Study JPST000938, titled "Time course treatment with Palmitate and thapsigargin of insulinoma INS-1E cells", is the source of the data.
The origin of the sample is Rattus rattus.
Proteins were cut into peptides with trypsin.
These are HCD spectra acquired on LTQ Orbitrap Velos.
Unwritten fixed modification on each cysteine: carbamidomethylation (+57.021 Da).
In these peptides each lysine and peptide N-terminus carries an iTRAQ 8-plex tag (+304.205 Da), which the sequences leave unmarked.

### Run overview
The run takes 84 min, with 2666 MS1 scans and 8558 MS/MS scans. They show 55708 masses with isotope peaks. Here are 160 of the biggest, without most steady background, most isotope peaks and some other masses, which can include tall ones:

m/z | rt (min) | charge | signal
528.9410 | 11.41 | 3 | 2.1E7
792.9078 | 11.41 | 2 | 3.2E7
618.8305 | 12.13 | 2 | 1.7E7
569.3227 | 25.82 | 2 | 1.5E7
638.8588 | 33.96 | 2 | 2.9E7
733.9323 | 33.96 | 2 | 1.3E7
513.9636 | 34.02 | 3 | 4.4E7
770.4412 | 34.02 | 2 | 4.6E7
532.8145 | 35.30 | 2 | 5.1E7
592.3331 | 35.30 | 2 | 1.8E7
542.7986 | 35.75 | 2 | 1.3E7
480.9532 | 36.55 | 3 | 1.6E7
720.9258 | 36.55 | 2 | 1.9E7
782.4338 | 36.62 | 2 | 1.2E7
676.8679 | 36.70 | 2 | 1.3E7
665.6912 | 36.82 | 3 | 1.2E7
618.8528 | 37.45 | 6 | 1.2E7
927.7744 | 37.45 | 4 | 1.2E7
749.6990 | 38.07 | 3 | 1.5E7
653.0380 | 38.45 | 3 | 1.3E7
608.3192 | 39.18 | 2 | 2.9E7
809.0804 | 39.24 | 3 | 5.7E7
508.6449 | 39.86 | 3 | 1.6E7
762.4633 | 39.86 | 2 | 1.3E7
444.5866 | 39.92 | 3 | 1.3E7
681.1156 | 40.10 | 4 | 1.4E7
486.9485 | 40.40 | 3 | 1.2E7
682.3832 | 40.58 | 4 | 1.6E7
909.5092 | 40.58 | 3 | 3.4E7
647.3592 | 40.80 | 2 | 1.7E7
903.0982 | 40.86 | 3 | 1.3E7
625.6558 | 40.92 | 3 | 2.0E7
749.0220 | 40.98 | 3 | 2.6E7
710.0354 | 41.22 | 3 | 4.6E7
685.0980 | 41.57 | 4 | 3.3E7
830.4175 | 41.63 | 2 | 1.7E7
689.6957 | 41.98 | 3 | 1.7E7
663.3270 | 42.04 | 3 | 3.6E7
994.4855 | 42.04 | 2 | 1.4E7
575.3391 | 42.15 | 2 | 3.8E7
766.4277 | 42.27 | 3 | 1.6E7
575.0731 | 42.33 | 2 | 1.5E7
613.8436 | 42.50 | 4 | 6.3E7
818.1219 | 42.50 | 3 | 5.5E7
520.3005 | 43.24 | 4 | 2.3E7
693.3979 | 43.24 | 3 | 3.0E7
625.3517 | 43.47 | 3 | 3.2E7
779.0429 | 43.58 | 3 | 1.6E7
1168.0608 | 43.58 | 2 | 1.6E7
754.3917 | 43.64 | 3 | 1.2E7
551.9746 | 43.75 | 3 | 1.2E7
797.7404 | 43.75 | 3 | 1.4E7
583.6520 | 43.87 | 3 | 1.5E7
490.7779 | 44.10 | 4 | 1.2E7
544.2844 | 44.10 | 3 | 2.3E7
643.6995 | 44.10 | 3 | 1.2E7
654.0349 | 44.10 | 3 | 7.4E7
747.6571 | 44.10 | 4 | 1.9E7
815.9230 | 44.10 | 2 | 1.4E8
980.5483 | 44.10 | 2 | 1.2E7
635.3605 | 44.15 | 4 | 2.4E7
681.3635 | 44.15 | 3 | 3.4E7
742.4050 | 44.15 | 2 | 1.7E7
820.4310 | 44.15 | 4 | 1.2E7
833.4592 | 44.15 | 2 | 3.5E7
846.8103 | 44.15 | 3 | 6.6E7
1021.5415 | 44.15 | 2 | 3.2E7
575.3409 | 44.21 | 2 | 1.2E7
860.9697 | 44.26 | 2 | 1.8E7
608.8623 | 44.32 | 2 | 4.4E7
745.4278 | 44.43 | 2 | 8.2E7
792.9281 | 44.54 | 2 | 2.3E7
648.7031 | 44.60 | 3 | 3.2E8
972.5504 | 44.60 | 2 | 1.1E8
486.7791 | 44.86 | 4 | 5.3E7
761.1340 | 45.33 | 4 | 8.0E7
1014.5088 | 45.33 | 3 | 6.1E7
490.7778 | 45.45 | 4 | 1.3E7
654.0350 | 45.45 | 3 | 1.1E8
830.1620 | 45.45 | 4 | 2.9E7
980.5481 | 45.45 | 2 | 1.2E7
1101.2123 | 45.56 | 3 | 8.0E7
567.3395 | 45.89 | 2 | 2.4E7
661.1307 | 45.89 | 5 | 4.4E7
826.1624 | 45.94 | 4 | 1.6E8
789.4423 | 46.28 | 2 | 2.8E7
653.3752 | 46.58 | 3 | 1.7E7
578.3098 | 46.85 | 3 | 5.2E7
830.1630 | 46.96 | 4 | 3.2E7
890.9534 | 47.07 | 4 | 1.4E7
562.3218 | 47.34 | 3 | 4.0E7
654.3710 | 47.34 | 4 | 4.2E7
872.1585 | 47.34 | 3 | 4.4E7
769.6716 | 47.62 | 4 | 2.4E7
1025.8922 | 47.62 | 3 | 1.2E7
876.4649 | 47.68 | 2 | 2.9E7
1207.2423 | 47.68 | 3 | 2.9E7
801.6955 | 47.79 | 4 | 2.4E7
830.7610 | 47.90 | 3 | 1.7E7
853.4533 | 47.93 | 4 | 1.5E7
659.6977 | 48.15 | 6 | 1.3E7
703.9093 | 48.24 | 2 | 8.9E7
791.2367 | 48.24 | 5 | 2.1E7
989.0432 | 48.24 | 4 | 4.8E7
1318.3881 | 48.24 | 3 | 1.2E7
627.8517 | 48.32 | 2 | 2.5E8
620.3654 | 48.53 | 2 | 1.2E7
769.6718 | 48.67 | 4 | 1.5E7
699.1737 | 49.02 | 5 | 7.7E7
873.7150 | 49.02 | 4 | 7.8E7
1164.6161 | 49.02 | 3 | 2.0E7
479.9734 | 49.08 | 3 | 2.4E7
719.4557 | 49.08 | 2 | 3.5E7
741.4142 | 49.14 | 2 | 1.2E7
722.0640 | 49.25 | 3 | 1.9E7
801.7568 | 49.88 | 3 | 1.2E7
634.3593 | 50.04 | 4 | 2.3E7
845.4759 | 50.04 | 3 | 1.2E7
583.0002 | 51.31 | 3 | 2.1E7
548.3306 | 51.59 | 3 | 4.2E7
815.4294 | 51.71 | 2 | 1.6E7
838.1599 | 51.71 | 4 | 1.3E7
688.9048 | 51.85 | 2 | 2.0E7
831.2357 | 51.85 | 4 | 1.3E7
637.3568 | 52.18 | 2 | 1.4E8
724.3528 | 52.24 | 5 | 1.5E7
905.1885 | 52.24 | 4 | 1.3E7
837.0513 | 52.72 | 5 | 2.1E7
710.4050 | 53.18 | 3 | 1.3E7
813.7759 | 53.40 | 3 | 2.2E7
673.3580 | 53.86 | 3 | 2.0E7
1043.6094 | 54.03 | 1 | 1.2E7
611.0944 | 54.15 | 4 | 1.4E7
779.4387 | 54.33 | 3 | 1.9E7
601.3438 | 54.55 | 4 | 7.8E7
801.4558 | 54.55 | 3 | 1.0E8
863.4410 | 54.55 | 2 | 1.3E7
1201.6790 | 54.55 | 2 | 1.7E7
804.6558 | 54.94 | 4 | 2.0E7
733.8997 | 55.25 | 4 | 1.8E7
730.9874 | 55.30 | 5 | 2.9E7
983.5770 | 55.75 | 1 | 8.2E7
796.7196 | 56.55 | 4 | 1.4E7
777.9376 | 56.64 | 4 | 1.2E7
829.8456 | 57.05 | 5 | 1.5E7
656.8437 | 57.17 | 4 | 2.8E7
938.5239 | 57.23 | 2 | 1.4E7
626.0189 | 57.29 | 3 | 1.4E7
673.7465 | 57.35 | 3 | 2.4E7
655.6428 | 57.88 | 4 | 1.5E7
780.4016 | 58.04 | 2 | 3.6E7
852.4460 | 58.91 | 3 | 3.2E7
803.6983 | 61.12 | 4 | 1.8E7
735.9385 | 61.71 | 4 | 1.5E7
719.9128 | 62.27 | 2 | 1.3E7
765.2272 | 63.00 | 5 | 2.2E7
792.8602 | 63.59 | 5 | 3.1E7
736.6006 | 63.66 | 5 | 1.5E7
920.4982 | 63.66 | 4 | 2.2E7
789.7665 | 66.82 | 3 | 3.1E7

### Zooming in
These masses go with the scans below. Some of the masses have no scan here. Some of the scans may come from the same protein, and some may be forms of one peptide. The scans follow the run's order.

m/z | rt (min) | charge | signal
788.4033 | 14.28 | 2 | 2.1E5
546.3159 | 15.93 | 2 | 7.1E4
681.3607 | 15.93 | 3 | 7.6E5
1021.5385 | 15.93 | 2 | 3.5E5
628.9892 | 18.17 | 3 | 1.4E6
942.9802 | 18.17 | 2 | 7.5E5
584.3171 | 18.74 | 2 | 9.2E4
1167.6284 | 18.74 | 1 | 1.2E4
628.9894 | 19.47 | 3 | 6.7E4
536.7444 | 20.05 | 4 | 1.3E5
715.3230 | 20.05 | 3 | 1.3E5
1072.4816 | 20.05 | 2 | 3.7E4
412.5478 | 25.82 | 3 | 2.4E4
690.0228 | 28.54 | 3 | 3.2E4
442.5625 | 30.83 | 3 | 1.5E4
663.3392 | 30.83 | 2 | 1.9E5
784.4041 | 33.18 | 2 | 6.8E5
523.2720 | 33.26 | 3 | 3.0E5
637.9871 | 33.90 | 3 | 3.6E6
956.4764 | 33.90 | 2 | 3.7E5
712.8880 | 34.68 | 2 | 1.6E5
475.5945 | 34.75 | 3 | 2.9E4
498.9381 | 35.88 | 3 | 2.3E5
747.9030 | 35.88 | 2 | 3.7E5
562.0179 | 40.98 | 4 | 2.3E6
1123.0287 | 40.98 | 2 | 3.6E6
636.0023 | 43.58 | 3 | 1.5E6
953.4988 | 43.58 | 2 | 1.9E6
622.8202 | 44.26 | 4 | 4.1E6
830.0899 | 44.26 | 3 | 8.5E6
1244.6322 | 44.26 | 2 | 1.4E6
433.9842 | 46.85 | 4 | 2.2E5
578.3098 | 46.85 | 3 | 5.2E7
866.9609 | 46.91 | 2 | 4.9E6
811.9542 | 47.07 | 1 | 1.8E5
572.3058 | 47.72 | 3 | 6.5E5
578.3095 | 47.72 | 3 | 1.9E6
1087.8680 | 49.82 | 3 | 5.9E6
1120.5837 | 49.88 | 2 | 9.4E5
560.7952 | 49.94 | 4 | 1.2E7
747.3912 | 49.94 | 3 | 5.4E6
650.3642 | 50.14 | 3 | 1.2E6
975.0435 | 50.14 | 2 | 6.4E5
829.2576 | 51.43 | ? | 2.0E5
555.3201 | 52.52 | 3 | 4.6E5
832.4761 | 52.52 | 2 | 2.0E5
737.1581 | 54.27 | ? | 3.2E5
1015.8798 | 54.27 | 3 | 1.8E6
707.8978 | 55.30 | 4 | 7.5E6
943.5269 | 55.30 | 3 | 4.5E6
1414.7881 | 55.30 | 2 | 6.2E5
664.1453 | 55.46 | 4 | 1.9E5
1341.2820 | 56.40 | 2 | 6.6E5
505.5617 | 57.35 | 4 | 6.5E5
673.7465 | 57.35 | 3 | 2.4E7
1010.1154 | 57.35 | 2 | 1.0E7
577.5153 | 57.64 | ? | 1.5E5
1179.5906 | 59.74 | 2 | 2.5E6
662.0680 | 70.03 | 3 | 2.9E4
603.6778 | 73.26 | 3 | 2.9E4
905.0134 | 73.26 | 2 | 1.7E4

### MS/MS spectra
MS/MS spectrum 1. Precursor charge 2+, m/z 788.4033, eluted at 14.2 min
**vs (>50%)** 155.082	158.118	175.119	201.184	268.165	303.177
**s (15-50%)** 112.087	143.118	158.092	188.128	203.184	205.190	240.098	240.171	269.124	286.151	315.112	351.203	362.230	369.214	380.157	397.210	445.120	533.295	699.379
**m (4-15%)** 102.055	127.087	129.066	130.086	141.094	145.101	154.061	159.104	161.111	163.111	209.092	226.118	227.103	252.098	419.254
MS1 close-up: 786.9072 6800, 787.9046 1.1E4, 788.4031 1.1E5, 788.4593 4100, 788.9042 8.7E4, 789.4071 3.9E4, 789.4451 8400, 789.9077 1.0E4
Leading candidate: GGNASGEPGLEQR [0.99]
Labelled peaks: 175.119 y1; 303.177 y2; 699.379 y6; 362.230 b1; 419.254 b2; 533.295 b3; 158.092 y1-17; 286.151 y2-17; 268.165 int. PGL; 397.210 int. EPGL; 102.055 Imm-E; 112.087 Imm-R-17

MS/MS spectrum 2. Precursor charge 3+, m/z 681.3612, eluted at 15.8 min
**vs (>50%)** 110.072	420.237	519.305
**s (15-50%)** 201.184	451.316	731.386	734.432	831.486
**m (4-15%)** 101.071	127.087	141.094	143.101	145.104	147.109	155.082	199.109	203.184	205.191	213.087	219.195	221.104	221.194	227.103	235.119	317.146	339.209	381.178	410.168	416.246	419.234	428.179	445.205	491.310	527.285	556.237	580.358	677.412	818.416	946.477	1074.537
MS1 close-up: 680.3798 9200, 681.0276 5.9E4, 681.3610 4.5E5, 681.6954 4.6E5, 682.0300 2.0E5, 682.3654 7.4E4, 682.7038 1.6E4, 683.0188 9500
Leading candidate: DVPDSQQHPGPEK [0.99]
Labelled peaks: 451.316 y1; 580.358 y2; 677.412 y3; 339.209 y3(2+); 734.432 y4; 831.486 y5; 416.246 y5(2+); 420.237 b1; 519.305 b2; 731.386 b4; 818.416 b5; 946.477 b6; 1074.537 b7; 491.310 a2; 127.087 int. PG-28; 155.082 int. PG; 199.109 int. PE-28; 213.087 int. PD; 227.103 int. PE; 235.119 int. HP; 381.178 int. PGPE; 428.179 int. PDSQ; 556.237 int. PDSQQ; 101.071 Imm-Q; 110.072 Imm-H

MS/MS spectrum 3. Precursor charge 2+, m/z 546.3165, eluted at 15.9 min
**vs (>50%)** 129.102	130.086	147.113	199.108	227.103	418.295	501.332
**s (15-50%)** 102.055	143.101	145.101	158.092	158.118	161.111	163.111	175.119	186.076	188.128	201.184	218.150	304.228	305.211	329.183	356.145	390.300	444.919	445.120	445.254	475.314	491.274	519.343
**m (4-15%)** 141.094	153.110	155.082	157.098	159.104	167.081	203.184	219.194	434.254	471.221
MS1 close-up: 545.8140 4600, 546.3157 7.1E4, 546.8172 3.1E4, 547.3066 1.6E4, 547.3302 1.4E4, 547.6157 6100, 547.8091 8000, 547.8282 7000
Leading candidate: unidentified

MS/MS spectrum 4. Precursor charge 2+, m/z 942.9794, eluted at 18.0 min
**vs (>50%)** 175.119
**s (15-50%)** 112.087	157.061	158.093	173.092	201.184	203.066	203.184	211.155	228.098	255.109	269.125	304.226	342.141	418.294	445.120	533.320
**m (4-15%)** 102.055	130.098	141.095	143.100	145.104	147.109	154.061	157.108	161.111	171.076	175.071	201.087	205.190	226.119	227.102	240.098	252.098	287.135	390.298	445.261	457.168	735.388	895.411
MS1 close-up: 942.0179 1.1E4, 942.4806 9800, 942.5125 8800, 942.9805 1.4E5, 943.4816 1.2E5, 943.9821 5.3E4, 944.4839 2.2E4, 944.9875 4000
Leading candidate: LDSDRVSSASSTAER [0.90]
Labelled peaks: 175.119 y1; 895.411 y9; 418.294 b1; 533.320 b2; 735.388 b4; 157.108 y1-18; 158.093 y1-17; 287.135 y2-17; 390.298 a1; 102.055 Imm-E; 112.087 Imm-R-17

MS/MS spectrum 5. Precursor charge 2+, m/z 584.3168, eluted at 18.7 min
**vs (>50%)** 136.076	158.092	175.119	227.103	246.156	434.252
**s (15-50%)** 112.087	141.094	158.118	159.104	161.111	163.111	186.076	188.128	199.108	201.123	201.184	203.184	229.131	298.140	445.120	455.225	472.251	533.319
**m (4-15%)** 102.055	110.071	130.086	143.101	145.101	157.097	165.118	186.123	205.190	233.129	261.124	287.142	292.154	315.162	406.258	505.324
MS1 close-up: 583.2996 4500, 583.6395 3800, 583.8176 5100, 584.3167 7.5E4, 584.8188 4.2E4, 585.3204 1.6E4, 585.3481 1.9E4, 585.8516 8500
Leading candidate: EVYPEAR [0.99]
Labelled peaks: 175.119 y1; 246.156 y2; 472.251 y4; 434.252 b1; 533.319 b2; 158.092 y1-17; 229.131 y2-17; 455.225 y4-17; 406.258 a1; 505.324 a2; 199.108 int. PE-28; 227.103 int. PE; 233.129 int. YP-28; 261.124 int. YP; 298.140 int. PEA; 102.055 Imm-E; 112.087 Imm-R-17; 136.076 Imm-Y

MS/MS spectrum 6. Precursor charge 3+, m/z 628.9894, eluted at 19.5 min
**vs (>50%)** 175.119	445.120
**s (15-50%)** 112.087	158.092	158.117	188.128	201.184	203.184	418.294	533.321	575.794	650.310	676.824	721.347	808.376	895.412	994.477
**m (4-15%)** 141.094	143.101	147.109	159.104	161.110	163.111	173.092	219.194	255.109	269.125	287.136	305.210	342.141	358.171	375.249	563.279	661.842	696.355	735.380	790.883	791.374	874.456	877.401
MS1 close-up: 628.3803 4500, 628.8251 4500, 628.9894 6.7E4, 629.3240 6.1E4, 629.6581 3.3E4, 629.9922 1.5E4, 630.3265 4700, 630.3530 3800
The same neutral mass as scan 4, at another charge, but 2 min later. Shared peaks include scan 4's b1, b2, b4, y1 and y9.
Leading candidate: LDSDRVSSASSTAER [0.99]
Labelled peaks: 175.119 y1; 563.279 y5; 650.310 y6; 721.347 y7; 808.376 y8; 895.412 y9; 994.477 y10; 575.794 y11(2+); 676.824 y13(2+); 418.294 b1; 533.321 b2; 735.380 b4; 661.842 b10(2+); 158.092 y1-17; 287.136 y2-17; 358.171 y3-17; 877.401 y9-18; 874.456 b5-17; 696.355 b11-18(2+); 173.092 int. TA; 112.087 Imm-R-17; 305.210 intact tag

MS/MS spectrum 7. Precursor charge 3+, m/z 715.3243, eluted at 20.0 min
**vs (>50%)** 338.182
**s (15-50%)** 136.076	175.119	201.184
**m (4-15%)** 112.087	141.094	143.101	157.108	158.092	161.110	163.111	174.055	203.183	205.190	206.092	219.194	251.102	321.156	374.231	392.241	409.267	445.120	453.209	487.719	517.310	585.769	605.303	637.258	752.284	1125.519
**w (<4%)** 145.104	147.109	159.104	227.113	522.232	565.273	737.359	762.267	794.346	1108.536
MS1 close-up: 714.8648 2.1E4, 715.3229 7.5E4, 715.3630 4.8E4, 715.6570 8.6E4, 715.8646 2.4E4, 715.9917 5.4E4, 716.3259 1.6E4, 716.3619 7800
Leading candidate: SW[Dioxidation]SSRDDYSRDDYR [0.35]
Labelled peaks: 175.119 y1; 338.182 y2; 453.209 y3; 487.719 y7(2+); 392.241 b1; 585.769 b7(2+); 157.108 y1-18; 158.092 y1-17; 321.156 y2-17; 794.346 y6-17; 251.102 int. YS; 522.232 int. DYSR; 112.087 Imm-R-17; 136.076 Imm-Y

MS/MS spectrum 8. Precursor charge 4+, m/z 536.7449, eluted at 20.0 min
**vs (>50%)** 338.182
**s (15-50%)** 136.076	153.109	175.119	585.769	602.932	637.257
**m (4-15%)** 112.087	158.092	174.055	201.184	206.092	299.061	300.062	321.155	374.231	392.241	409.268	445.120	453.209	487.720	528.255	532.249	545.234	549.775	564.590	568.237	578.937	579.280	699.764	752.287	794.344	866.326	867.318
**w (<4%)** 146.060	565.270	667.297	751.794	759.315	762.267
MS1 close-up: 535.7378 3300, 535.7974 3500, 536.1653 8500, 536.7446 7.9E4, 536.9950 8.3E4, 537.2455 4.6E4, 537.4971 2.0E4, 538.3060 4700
Leading candidate: SW[Dioxidation]SSRDDYSRDDYR [0.85]
Labelled peaks: 175.119 y1; 338.182 y2; 453.209 y3; 568.237 y4; 487.720 y7(2+); 545.234 y8(2+); 392.241 b1; 528.255 b6(2+); 585.769 b7(2+); 667.297 b8(2+); 564.590 b11(3+); 602.932 b12(3+); 158.092 y1-17; 321.155 y2-17; 794.344 y6-17; 759.315 y12-17(2+); 112.087 Imm-R-17; 136.076 Imm-Y

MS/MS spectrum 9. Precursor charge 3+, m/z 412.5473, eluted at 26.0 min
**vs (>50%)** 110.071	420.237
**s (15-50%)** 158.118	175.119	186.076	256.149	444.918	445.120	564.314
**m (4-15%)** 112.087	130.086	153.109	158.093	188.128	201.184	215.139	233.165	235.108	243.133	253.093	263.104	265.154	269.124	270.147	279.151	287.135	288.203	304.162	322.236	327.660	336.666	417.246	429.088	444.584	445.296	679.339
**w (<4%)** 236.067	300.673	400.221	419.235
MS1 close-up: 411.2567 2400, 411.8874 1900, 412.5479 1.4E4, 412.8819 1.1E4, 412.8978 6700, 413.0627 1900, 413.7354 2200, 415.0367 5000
Leading candidate: DHDFLER [0.99]
Labelled peaks: 175.119 y1; 304.162 y2; 417.246 y3; 564.314 y4; 679.339 y5; 420.237 b1; 279.151 b2(2+); 336.666 b3(2+); 158.093 y1-17; 287.135 y2-17; 400.221 y3-17; 270.147 b2-18(2+); 327.660 b3-18(2+); 215.139 int. LE-28; 235.108 int. DF-28; 243.133 int. LE; 253.093 int. HD; 263.104 int. DF; 110.071 Imm-H; 112.087 Imm-R-17

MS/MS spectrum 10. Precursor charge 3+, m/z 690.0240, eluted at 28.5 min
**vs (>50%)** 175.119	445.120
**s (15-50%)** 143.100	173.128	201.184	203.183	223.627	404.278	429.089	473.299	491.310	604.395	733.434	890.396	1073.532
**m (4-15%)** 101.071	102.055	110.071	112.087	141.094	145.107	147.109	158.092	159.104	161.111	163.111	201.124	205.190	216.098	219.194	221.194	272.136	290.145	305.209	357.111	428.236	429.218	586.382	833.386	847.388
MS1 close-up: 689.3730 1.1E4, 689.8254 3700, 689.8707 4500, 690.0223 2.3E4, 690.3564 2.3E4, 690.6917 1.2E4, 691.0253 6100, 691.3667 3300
Leading candidate: VSLESQNVGTSTDRDR [0.90]
Labelled peaks: 175.119 y1; 290.145 y2; 223.627 y3(2+); 404.278 b1; 491.310 b2; 604.395 b3; 733.434 b4; 158.092 y1-17; 272.136 y2-18; 428.236 y3-18; 429.218 y3-17; 833.386 y7-17; 890.396 y8-17; 473.299 b2-18; 586.382 b3-18; 173.128 int. SL-28; 201.124 int. SL; 216.098 int. SQ; 101.071 Imm-Q; 102.055 Imm-E; 112.087 Imm-R-17; 305.209 intact tag

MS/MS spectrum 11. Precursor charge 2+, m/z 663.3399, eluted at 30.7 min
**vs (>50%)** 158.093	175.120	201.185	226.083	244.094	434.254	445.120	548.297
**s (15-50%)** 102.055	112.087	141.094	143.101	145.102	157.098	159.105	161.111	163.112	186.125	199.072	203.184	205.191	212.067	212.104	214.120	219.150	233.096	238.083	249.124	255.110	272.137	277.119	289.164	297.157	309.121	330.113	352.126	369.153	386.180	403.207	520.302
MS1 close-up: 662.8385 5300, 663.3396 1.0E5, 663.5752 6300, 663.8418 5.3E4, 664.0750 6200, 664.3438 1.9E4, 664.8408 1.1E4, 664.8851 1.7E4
Leading candidate: ENVFENNR [0.99]
Labelled peaks: 175.120 y1; 289.164 y2; 403.207 y3; 434.254 b1; 548.297 b2; 158.093 y1-17; 272.137 y2-17; 386.180 y3-17; 520.302 a2; 102.055 Imm-E; 112.087 Imm-R-17

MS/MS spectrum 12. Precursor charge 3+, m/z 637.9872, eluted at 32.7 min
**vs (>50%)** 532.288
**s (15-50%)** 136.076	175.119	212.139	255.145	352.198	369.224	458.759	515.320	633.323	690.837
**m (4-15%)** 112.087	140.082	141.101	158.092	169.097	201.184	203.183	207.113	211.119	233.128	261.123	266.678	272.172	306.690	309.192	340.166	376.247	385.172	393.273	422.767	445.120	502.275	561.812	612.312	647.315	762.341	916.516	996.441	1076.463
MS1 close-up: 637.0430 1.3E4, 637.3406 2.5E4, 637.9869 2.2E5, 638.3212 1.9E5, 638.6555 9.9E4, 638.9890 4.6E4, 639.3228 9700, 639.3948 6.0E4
Leading candidate: ARPATDSFDDYPPR [0.99]
Labelled peaks: 175.119 y1; 272.172 y2; 369.224 y3; 532.288 y4; 647.315 y5; 762.341 y6; 996.441 y8; 376.247 b1; 266.678 b2(2+); 916.516 b6; 458.759 b6(2+); 502.275 b7(2+); 633.323 b9(2+); 690.837 b10(2+); 158.092 y1-17; 255.145 y2-17; 352.198 y3-17; 515.320 b2-17; 306.690 b3-17(2+); 141.101 int. PA-28; 169.097 int. PA; 233.128 int. YP-28; 261.123 int. YP; 385.172 int. PATD; 112.087 Imm-R-17; 136.076 Imm-Y

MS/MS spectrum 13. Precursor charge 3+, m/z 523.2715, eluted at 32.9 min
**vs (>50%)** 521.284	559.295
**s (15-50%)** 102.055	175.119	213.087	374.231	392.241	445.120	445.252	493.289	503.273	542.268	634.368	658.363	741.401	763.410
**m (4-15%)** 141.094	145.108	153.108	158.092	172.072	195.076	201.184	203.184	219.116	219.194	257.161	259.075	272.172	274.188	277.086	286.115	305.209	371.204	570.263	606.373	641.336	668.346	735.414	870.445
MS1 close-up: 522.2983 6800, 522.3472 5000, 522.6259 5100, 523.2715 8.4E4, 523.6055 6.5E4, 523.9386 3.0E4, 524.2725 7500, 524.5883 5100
Leading candidate: SELEM[Oxidation]VNGNVR [0.99]
Labelled peaks: 175.119 y1; 274.188 y2; 445.252 y4; 559.295 y5; 658.363 y6; 392.241 b1; 521.284 b2; 634.368 b3; 763.410 b4; 158.092 y1-17; 257.161 y2-17; 371.204 y3-17; 542.268 y5-17; 641.336 y6-17; 741.401 y7-64; 870.445 y8-64; 503.273 b2-18; 493.289 a2; 606.373 a3; 735.414 a4; 172.072 int. NG; 259.075 int. EM[Oxidation]-18; 277.086 int. EM[Oxidation]; 286.115 int. NGN; 102.055 Imm-E; 305.209 intact tag

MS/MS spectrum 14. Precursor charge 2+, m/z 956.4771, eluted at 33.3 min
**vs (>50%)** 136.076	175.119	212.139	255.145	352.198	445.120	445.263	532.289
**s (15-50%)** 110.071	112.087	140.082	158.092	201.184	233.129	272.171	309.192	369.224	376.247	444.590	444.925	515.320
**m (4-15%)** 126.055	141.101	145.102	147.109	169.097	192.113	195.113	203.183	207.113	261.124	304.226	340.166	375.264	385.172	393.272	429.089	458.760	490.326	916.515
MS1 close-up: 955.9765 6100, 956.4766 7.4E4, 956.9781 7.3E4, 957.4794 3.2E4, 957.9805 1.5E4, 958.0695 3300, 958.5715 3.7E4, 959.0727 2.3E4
The same neutral mass as scan 12, at another charge. Recurring here: that scan's b1, b6, y1, y2, y3 and y4.
Leading candidate: ARPATDSFDDYPPR [0.90]
Labelled peaks: 175.119 y1; 272.171 y2; 369.224 y3; 532.289 y4; 376.247 b1; 916.515 b6; 158.092 y1-17; 255.145 y2-17; 352.198 y3-17; 515.320 b2-17; 141.101 int. PA-28; 169.097 int. PA; 195.113 int. PP; 233.129 int. YP-28; 261.124 int. YP; 385.172 int. PATD; 112.087 Imm-R-17; 136.076 Imm-Y

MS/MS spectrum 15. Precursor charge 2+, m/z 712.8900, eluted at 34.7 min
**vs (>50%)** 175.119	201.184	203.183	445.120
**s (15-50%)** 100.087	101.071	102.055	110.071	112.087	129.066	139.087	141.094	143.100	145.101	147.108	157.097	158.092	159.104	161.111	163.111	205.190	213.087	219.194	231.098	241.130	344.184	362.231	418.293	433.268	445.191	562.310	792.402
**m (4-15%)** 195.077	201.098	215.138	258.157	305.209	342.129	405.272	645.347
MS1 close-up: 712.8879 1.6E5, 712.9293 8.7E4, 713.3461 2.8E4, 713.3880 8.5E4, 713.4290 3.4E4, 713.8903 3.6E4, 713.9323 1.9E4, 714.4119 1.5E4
Leading candidate: GAETELVVM[Oxidation]R [0.99]
Labelled peaks: 175.119 y1; 362.231 b1; 433.268 b2; 562.310 b3; 792.402 b5; 158.092 y1-17; 258.157 y2-64; 645.347 b4-18; 405.272 a2; 344.184 int. TEL; 102.055 Imm-E; 112.087 Imm-R-17; 305.209 intact tag

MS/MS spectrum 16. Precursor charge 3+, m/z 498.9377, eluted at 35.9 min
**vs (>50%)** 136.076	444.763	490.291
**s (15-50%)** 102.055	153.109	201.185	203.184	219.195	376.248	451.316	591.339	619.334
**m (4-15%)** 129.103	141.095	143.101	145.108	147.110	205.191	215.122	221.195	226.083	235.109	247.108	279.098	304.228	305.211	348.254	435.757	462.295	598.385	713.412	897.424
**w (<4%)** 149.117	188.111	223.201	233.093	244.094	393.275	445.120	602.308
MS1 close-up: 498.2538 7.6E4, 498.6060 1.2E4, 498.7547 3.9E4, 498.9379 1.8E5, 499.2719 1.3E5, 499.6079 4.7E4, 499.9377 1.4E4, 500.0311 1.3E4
Leading candidate: ANEYDFK [0.99]
Labelled peaks: 451.316 y1; 598.385 y2; 713.412 y3; 376.248 b1; 490.291 b2; 619.334 b3; 897.424 b5; 602.308 b3-17; 348.254 a1; 462.295 a2; 591.339 a3; 226.083 int. NE-18; 244.094 int. NE; 279.098 int. YD; 102.055 Imm-E; 136.076 Imm-Y; 305.211 intact tag

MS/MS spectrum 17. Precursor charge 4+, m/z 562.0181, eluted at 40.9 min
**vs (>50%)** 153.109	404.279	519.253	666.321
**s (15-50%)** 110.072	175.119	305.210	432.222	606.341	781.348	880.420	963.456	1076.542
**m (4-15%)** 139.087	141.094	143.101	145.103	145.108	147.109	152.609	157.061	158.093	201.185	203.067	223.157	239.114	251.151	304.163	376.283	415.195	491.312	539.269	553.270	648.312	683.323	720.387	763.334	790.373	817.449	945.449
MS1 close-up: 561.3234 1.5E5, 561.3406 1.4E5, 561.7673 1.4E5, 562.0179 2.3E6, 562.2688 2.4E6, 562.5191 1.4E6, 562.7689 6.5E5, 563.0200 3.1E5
Leading candidate: VSDNM[Oxidation]THLM[Oxidation]VDFSQER [0.99]
Labelled peaks: 175.119 y1; 304.163 y2; 432.222 y3; 519.253 y4; 666.321 y5; 781.348 y6; 880.420 y7; 763.334 y12(2+); 404.279 b1; 491.312 b2; 606.341 b3; 720.387 b4; 553.270 b7(2+); 683.323 b9(2+); 790.373 b11(2+); 158.093 y1-17; 415.195 y3-17; 648.312 y5-18; 963.456 y8-64; 1076.542 y9-64; 376.283 a1; 203.067 int. SD; 223.157 int. HL-28; 239.114 int. TH; 251.151 int. HL; 110.072 Imm-H; 305.210 intact tag

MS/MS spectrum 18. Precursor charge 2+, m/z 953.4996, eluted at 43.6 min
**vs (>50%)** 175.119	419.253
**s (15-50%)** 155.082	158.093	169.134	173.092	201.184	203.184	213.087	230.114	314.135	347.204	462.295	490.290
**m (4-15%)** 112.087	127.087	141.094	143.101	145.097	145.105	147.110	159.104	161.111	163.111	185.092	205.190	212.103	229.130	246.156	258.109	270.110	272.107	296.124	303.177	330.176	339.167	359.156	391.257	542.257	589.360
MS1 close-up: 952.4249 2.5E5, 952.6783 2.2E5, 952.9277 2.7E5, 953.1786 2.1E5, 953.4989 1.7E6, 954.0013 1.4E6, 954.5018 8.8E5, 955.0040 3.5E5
Leading candidate: NAVTQEFGPVPDTAR [0.90]
Labelled peaks: 175.119 y1; 246.156 y2; 347.204 y3; 419.253 b1; 490.290 b2; 589.360 b3; 158.093 y1-17; 229.130 y2-17; 330.176 y3-17; 542.257 y5-17; 391.257 a1; 462.295 a2; 127.087 int. GP-28; 145.097 int. TA-28; 155.082 int. GP; 173.092 int. TA; 185.092 int. PD-28; 212.103 int. TQ-18; 213.087 int. PD; 230.114 int. TQ; 258.109 int. QE; 296.124 int. PDT-18; 314.135 int. PDT; 359.156 int. TQE; 112.087 Imm-R-17

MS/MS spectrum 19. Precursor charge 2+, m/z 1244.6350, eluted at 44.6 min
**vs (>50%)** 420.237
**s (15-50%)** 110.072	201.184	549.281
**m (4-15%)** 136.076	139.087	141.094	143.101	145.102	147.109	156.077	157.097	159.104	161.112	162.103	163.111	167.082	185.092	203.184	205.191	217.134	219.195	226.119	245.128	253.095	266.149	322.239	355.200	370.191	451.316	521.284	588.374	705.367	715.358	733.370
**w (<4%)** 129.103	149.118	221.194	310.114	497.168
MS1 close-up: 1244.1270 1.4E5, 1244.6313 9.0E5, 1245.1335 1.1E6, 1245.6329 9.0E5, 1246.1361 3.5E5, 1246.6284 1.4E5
Leading candidate: DEPSVAAM[Oxidation]VYPFTGDHK [0.90]
Labelled peaks: 451.316 y1; 588.374 y2; 420.237 b1; 549.281 b2; 733.370 b4; 715.358 b4-18; 521.284 a2; 705.367 a4; 157.097 int. PS-28; 167.082 int. PS-18; 185.092 int. PS; 217.134 int. PF-28; 245.128 int. PF; 253.095 int. DH; 310.114 int. GDH; 355.200 int. PSVA; 110.072 Imm-H; 136.076 Imm-Y

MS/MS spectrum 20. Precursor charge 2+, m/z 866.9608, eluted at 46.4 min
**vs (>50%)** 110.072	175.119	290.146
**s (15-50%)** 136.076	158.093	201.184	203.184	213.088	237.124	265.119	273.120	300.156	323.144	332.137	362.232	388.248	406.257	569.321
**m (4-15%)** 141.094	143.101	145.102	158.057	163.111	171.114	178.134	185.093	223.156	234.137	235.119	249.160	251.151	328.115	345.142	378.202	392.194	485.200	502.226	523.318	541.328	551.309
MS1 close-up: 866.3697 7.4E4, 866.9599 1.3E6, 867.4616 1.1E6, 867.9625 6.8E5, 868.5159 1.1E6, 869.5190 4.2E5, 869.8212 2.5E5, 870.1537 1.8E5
Leading candidate: TYIIGELHPDDR [0.90]
Labelled peaks: 175.119 y1; 290.146 y2; 502.226 y4; 406.257 b1; 569.321 b2; 158.093 y1-17; 273.120 y2-17; 485.200 y4-17; 551.309 b2-18; 541.328 a2; 171.114 int. IG; 185.093 int. PD-28; 213.088 int. PD; 223.156 int. LH-28; 235.119 int. HP; 251.151 int. LH; 300.156 int. IGE; 328.115 int. PDD; 110.072 Imm-H; 136.076 Imm-Y

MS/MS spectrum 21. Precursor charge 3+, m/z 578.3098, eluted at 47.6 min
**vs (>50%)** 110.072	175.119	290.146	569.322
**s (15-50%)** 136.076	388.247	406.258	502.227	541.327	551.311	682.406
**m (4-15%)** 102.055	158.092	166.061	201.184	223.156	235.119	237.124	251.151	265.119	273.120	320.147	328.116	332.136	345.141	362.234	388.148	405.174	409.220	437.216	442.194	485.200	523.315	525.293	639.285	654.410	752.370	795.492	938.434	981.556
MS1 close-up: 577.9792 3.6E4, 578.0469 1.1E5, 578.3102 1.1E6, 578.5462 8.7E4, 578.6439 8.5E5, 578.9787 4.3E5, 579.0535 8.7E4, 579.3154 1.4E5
The same neutral mass as scan 20, in a different charge state. Recurring here: scan 20's b1, b2, y1, y2 and y4.
Leading candidate: TYIIGELHPDDR [0.99]
Labelled peaks: 175.119 y1; 290.146 y2; 405.174 y3; 502.227 y4; 639.285 y5; 320.147 y5(2+); 752.370 y6; 938.434 y8; 406.258 b1; 569.322 b2; 682.406 b3; 795.492 b4; 981.556 b6; 158.092 y1-17; 273.120 y2-17; 388.148 y3-17; 485.200 y4-17; 551.311 b2-18; 541.327 a2; 654.410 a3; 223.156 int. LH-28; 235.119 int. HP; 251.151 int. LH; 328.116 int. PDD; 437.216 int. GELH; 102.055 Imm-E; 110.072 Imm-H; 136.076 Imm-Y

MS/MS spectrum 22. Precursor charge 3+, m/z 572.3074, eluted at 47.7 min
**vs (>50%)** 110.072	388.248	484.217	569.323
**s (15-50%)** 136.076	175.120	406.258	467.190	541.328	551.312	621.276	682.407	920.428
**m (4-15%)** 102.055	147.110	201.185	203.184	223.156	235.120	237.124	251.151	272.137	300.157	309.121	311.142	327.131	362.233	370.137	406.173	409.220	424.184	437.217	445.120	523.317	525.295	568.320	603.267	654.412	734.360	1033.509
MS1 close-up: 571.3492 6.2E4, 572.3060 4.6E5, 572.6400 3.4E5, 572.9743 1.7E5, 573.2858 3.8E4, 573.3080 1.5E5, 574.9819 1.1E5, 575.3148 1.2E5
Relative to scan 20, this peptide measures about 18.01 Da lighter. The peaks in common include that scan's b1, b2 and y1. Shifted by that mass: scan 20's y2 to 272.137, y4 to 484.217.
Leading candidate: TYIIGELHPDD[Dehydrated]R [0.70]; else TYIIGELHPD[Dehydrated]DR [0.20]
The peaks do not settle the modification site.
Labelled peaks for the leading candidate: 175.120 y1; 272.137 y2; 484.217 y4; 621.276 y5; 311.142 y5(2+); 734.360 y6; 920.428 y8; 1033.509 y9; 406.258 b1; 569.323 b2; 682.407 b3; 370.137 y3-17; 467.190 y4-17; 603.267 y5-18; 551.312 b2-18; 541.328 a2; 654.412 a3; 223.156 int. LH-28; 235.120 int. HP; 251.151 int. LH; 300.157 int. IGE; 437.217 int. GELH; 102.055 Imm-E; 110.072 Imm-H; 136.076 Imm-Y

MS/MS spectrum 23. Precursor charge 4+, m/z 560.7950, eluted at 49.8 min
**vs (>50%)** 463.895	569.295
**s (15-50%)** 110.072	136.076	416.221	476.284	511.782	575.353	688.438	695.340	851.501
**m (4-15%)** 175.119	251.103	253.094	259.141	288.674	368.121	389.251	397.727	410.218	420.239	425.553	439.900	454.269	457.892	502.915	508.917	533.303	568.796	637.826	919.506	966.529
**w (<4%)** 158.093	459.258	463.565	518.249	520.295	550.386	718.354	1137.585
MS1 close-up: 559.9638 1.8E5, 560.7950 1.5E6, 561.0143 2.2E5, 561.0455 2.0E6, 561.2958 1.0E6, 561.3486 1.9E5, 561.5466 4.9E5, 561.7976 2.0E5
Leading candidate: DRFAIDDHDYLVSLTR [0.99]
Labelled peaks: 175.119 y1; 389.251 y3; 476.284 y4; 575.353 y5; 688.438 y6; 851.501 y7; 966.529 y8; 420.239 b1; 288.674 b2(2+); 397.727 b4(2+); 454.269 b5(2+); 511.782 b6(2+); 1137.585 b7; 569.295 b7(2+); 637.826 b8(2+); 425.553 b8(3+); 695.340 b9(2+); 463.895 b9(3+); 518.249 b10(3+); 158.093 y1-17; 259.141 y2-17; 459.258 y4-17; 253.094 int. DH; 368.121 int. DDH; 110.072 Imm-H; 136.076 Imm-Y

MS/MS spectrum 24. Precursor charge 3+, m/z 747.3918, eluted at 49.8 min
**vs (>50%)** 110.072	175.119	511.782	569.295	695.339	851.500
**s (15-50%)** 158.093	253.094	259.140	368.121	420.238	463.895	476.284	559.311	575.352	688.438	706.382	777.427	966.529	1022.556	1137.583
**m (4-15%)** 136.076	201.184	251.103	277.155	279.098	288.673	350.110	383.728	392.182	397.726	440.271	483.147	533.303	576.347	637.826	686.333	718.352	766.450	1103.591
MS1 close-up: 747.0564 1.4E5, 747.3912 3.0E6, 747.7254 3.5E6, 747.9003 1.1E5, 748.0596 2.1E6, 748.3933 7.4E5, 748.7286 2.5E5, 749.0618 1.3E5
The same neutral mass as scan 23, in a different charge state and at about the same time. Recurring here: that scan's b8(2+), b9(2+), y1, y4, y5, y6, y7 and y8.
Leading candidate: DRFAIDDHDYLVSLTR [0.99]
Labelled peaks: 175.119 y1; 476.284 y4; 575.352 y5; 688.438 y6; 851.500 y7; 966.529 y8; 1103.591 y9; 420.238 b1; 576.347 b2; 288.673 b2(2+); 397.726 b4(2+); 1022.556 b6; 511.782 b6(2+); 1137.583 b7; 569.295 b7(2+); 637.826 b8(2+); 695.339 b9(2+); 158.093 y1-17; 259.140 y2-17; 559.311 b2-17; 706.382 b3-17; 777.427 b4-17; 686.333 b9-18(2+); 251.103 int. DY-28; 253.094 int. DH; 277.155 int. YL; 279.098 int. DY; 368.121 int. DDH; 392.182 int. DYL; 483.147 int. DDHD; 110.072 Imm-H; 136.076 Imm-Y

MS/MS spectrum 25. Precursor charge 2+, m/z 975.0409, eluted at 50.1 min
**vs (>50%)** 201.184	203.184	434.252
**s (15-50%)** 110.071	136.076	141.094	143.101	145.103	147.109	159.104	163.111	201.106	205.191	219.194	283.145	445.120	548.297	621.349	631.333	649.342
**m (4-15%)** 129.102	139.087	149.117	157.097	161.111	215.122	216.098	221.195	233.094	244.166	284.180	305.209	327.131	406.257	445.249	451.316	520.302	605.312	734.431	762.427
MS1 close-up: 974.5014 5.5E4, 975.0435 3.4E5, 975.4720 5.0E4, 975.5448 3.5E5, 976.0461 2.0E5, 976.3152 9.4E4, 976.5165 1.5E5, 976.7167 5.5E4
Leading candidate: ENTLFYSEIPK [0.99]
Labelled peaks: 451.316 y1; 434.252 b1; 548.297 b2; 649.342 b3; 762.427 b4; 631.333 b3-18; 406.257 a1; 520.302 a2; 621.349 a3; 734.431 a4; 136.076 Imm-Y; 305.209 intact tag

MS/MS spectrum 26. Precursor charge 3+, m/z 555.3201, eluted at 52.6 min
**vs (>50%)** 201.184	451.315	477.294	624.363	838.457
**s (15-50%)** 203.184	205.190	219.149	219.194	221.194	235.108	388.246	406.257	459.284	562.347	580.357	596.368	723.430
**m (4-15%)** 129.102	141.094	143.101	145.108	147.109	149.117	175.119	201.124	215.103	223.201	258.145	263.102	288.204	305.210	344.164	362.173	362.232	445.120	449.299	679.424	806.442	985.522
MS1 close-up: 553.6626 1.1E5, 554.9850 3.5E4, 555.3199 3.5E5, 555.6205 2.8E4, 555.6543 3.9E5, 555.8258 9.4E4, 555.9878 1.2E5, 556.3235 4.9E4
Leading candidate: TAFVDFVEK [0.99]
Labelled peaks: 451.315 y1; 580.357 y2; 679.424 y3; 406.257 b1; 477.294 b2; 624.363 b3; 723.430 b4; 838.457 b5; 985.522 b6; 562.347 y2-18; 459.284 b2-18; 449.299 a2; 596.368 a3; 215.103 int. VD; 235.108 int. DF-28; 263.102 int. DF; 362.173 int. FVD; 305.210 intact tag

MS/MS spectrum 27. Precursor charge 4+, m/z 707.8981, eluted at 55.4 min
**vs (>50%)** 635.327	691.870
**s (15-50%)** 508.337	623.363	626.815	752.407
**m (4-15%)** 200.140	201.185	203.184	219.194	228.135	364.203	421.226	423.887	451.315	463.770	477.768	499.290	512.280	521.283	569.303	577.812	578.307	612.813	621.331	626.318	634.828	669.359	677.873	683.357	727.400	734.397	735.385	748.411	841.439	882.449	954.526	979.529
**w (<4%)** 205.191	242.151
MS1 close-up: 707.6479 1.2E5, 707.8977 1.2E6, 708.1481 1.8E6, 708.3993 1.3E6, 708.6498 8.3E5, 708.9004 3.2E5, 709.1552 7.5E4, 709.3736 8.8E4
Leading candidate: GHLDNISNNLLIGAINIEN[Deamidated]GK [0.99]
Labelled peaks: 451.315 y1; 508.337 y2; 623.363 y3; 752.407 y4; 979.529 y6; 499.290 b2; 727.400 b4; 364.203 b4(2+); 841.439 b5; 421.226 b5(2+); 954.526 b6; 477.768 b6(2+); 521.283 b7(2+); 578.307 b8(2+); 635.327 b9(2+); 691.870 b10(2+); 748.411 b11(2+); 734.397 y4-18; 735.385 y4-17; 512.280 b7-18(2+); 569.303 b8-18(2+); 626.318 b9-18(2+); 626.815 b9-17(2+); 683.357 b10-17(2+); 200.140 int. NI-28; 228.135 int. NI; 242.151 int. IGA

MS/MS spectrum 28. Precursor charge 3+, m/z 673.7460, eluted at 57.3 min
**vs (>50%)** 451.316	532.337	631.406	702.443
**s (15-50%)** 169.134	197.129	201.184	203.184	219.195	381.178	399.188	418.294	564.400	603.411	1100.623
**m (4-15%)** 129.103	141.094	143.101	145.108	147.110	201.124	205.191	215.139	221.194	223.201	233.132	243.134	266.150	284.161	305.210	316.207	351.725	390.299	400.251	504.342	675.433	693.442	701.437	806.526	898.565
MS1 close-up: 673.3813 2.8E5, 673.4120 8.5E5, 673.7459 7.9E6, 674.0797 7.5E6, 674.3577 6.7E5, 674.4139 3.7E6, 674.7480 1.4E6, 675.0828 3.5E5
Leading candidate: LNVAPVSDIIEIK [0.99]
Labelled peaks: 451.316 y1; 564.400 y2; 693.442 y3; 806.526 y4; 418.294 b1; 532.337 b2; 631.406 b3; 702.443 b4; 898.565 b6; 1100.623 b8; 675.433 y3-18; 390.299 a1; 504.342 a2; 603.411 a3; 169.134 int. PV-28; 197.129 int. PV; 215.139 int. IE-28; 243.134 int. IE; 266.150 int. PVS-18; 284.161 int. PVS; 399.188 int. PVSD; 305.210 intact tag

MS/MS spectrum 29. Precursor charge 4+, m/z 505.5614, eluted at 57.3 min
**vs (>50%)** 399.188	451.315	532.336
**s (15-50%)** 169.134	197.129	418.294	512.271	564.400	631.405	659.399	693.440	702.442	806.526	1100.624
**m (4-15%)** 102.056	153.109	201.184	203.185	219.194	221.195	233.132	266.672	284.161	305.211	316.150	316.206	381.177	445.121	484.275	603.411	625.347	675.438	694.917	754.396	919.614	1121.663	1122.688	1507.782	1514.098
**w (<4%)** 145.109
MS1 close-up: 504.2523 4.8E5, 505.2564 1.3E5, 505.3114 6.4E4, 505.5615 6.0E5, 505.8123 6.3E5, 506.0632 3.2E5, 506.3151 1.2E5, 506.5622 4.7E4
The same neutral mass as scan 28, at another charge and at about the same time. The peaks in common include that scan's b2, b3, b4, b8, y1, y2, y3 and y4.
Leading candidate: LNVAPVSDIIEIK [0.99]
Labelled peaks: 451.315 y1; 564.400 y2; 693.440 y3; 806.526 y4; 919.614 y5; 1121.663 y7; 659.399 y9(2+); 694.917 y10(2+); 418.294 b1; 532.336 b2; 631.405 b3; 702.442 b4; 1100.624 b8; 675.438 y3-18; 603.411 a3; 169.134 int. PV-28; 197.129 int. PV; 284.161 int. PVS; 316.150 int. SDI; 399.188 int. PVSD; 512.271 int. PVSDI; 625.347 int. PVSDII; 102.056 Imm-E; 305.211 intact tag

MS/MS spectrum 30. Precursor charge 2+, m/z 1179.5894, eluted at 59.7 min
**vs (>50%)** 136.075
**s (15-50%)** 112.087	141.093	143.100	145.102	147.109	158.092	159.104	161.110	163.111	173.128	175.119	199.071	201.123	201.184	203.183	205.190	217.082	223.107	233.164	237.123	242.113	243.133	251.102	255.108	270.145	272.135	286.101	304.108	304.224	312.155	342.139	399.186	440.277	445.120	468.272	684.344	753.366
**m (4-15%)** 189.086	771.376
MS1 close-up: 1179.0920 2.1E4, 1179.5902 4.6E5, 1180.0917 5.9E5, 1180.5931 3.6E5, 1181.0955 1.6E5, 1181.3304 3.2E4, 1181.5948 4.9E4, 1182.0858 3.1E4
Leading candidate: YSESLLFSSLESATYSNR [0.60]
Labelled peaks: 175.119 y1; 468.272 b1; 684.344 b3; 771.376 b4; 158.092 y1-17; 272.135 y2-17; 753.366 b4-18; 440.277 a1; 112.087 Imm-R-17; 136.075 Imm-Y

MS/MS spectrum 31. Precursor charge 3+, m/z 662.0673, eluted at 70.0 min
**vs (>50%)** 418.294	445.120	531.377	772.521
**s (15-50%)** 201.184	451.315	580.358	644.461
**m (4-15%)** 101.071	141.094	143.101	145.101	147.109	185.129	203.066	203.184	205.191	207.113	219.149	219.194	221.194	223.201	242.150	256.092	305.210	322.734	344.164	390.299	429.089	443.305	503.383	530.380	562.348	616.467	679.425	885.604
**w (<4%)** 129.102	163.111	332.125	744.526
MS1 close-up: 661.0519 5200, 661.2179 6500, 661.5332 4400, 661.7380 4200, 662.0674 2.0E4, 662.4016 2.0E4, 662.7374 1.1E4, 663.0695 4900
Leading candidate: LLIQLADSFVEK [0.99]
Labelled peaks: 451.315 y1; 580.358 y2; 679.425 y3; 418.294 b1; 531.377 b2; 644.461 b3; 772.521 b4; 885.604 b5; 562.348 y2-18; 390.299 a1; 503.383 a2; 616.467 a3; 744.526 a4; 185.129 int. LA; 203.066 int. DS; 242.150 int. IQ; 101.071 Imm-Q; 305.210 intact tag

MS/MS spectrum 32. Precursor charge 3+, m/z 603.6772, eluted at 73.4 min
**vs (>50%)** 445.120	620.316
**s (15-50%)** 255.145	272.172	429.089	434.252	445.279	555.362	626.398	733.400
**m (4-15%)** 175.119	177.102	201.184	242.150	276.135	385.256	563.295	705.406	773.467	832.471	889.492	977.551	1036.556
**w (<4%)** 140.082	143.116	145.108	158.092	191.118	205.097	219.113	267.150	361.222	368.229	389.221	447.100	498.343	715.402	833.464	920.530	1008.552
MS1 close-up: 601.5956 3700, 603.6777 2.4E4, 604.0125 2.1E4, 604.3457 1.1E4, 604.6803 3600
Leading candidate: EEGIVGFFAGLIPR [0.99]
Labelled peaks: 175.119 y1; 272.172 y2; 385.256 y3; 498.343 y4; 555.362 y5; 626.398 y6; 773.467 y7; 920.530 y8; 977.551 y9; 434.252 b1; 563.295 b2; 620.316 b3; 733.400 b4; 832.471 b5; 889.492 b6; 1036.556 b7; 158.092 y1-17; 255.145 y2-17; 368.229 y3-17; 715.402 b4-18; 705.406 a4; 1008.552 a7; 177.102 int. GF-28; 191.118 int. FA-28; 205.097 int. GF; 219.113 int. FA; 242.150 int. AGL; 276.135 int. FAG; 389.221 int. FAGL; 833.464 b5 iso1

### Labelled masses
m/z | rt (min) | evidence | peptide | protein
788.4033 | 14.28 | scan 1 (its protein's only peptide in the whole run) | GGNASGEPGLEQR | Kdm3b (rests on one peptide)
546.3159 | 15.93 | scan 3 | unknown | -
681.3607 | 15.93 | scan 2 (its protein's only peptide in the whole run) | DVPDSQQHPGPEK | Brd4 (rests on one peptide)
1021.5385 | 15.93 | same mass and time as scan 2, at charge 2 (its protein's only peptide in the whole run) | DVPDSQQHPGPEK | Brd4 (rests on one peptide)
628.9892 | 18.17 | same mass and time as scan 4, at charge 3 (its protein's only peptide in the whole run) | LDSDRVSSASSTAER | Afdn (rests on one peptide)
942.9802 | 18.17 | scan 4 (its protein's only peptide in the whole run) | LDSDRVSSASSTAER | Afdn (rests on one peptide)
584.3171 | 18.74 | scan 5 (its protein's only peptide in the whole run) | EVYPEAR | Sap18 (rests on one peptide)
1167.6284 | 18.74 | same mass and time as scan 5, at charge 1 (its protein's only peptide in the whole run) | EVYPEAR | Sap18 (rests on one peptide)
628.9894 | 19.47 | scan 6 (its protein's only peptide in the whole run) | LDSDRVSSASSTAER | Afdn (rests on one peptide)
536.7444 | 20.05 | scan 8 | SW[Dioxidation]SSRDDYSRDDYR | Eif4b
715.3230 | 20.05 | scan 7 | SW[Dioxidation]SSRDDYSRDDYR (only a guess) | Eif4b, if the peptide is right
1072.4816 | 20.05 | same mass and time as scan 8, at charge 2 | SW[Dioxidation]SSRDDYSRDDYR | Eif4b
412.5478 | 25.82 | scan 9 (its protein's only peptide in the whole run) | DHDFLER | Stard13 (rests on one peptide)
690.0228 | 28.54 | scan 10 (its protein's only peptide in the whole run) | VSLESQNVGTSTDRDR | Rin3 (rests on one peptide)
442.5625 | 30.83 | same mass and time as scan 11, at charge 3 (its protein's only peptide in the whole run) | ENVFENNR | Micall1 (rests on one peptide)
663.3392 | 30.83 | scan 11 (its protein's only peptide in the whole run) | ENVFENNR | Micall1 (rests on one peptide)
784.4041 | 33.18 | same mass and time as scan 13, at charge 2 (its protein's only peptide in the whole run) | SELEM[Oxidation]VNGNVR | Tom1 (rests on one peptide)
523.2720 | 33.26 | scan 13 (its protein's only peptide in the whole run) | SELEM[Oxidation]VNGNVR | Tom1 (rests on one peptide)
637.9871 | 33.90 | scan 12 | ARPATDSFDDYPPR | Eif4b
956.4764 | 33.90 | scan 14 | ARPATDSFDDYPPR | Eif4b
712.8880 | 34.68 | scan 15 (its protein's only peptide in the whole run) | GAETELVVM[Oxidation]R | Mast3 (rests on one peptide)
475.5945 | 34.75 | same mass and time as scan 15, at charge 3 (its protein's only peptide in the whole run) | GAETELVVM[Oxidation]R | Mast3 (rests on one peptide)
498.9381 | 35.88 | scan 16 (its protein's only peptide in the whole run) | ANEYDFK | Nup133 (rests on one peptide)
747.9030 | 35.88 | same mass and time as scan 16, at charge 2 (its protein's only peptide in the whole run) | ANEYDFK | Nup133 (rests on one peptide)
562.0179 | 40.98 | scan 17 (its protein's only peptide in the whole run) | VSDNM[Oxidation]THLM[Oxidation]VDFSQER | Fsd1l (rests on one peptide)
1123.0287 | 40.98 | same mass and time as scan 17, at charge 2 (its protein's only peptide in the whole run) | VSDNM[Oxidation]THLM[Oxidation]VDFSQER | Fsd1l (rests on one peptide)
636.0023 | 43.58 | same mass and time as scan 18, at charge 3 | NAVTQEFGPVPDTAR | Aco2
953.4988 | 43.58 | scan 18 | NAVTQEFGPVPDTAR | Aco2
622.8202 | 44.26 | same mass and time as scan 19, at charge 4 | DEPSVAAM[Oxidation]VYPFTGDHK | Acly
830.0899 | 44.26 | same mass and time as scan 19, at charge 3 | DEPSVAAM[Oxidation]VYPFTGDHK | Acly
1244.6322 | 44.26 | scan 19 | DEPSVAAM[Oxidation]VYPFTGDHK | Acly
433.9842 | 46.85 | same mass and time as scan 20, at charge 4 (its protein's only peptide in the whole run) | TYIIGELHPDDR | Cyb5a (rests on one peptide)
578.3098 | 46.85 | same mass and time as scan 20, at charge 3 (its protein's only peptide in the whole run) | TYIIGELHPDDR | Cyb5a (rests on one peptide)
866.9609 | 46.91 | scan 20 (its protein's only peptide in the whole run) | TYIIGELHPDDR | Cyb5a (rests on one peptide)
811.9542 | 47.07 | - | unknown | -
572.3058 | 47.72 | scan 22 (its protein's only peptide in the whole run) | TYIIGELHPDD[Dehydrated]R (site uncertain) | Cyb5a (rests on one peptide)
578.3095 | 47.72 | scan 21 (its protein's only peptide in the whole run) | TYIIGELHPDDR | Cyb5a (rests on one peptide)
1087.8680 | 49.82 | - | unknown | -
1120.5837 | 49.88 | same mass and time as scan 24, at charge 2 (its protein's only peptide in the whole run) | DRFAIDDHDYLVSLTR | Pip4k2c (rests on one peptide)
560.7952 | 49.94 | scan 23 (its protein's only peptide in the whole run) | DRFAIDDHDYLVSLTR | Pip4k2c (rests on one peptide)
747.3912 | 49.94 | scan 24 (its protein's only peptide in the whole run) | DRFAIDDHDYLVSLTR | Pip4k2c (rests on one peptide)
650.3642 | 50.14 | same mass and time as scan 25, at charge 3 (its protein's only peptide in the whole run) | ENTLFYSEIPK | Dpp8 (rests on one peptide)
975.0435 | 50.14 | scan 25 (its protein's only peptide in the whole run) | ENTLFYSEIPK | Dpp8 (rests on one peptide)
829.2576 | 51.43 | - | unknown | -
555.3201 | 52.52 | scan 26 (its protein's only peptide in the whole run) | TAFVDFVEK | Ebf3 (rests on one peptide)
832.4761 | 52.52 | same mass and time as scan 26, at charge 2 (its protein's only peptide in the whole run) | TAFVDFVEK | Ebf3 (rests on one peptide)
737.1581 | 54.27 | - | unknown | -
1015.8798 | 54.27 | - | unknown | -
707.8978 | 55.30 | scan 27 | GHLDNISNNLLIGAINIEN[Deamidated]GK | Aco2
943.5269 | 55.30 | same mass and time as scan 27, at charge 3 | GHLDNISNNLLIGAINIEN[Deamidated]GK | Aco2
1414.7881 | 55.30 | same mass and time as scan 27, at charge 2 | GHLDNISNNLLIGAINIEN[Deamidated]GK | Aco2
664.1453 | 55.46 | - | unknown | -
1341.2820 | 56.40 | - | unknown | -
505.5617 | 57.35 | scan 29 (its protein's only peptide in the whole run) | LNVAPVSDIIEIK | Etfa (rests on one peptide)
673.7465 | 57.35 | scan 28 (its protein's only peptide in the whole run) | LNVAPVSDIIEIK | Etfa (rests on one peptide)
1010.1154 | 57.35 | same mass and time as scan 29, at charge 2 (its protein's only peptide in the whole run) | LNVAPVSDIIEIK | Etfa (rests on one peptide)
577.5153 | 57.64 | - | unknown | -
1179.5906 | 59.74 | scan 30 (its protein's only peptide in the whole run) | YSESLLFSSLESATYSNR (uncertain) | Tomm34, if the peptide is right (rests on one peptide)
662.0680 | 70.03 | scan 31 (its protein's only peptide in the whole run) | LLIQLADSFVEK | Kalrn (rests on one peptide)
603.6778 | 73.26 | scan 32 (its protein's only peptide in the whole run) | EEGIVGFFAGLIPR | Mtch2 (rests on one peptide)
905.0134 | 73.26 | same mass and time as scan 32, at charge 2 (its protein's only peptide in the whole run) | EEGIVGFFAGLIPR | Mtch2 (rests on one peptide)

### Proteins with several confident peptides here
- Scans 8, 12 and 14: 2 peptides of Eukaryotic translation initiation factor 4B (Eif4b, Q5RKG9, Rattus norvegicus). These scans cover residues 201-214 and 309-322 of its 611 residues. Scan 7 may belong here too.
- Scans 18 and 27: 2 peptides of Aconitate hydratase, mitochondrial (Aco2, Q9ER34, Rattus norvegicus). These scans cover residues 608-628 and 634-648 of its 780 residues.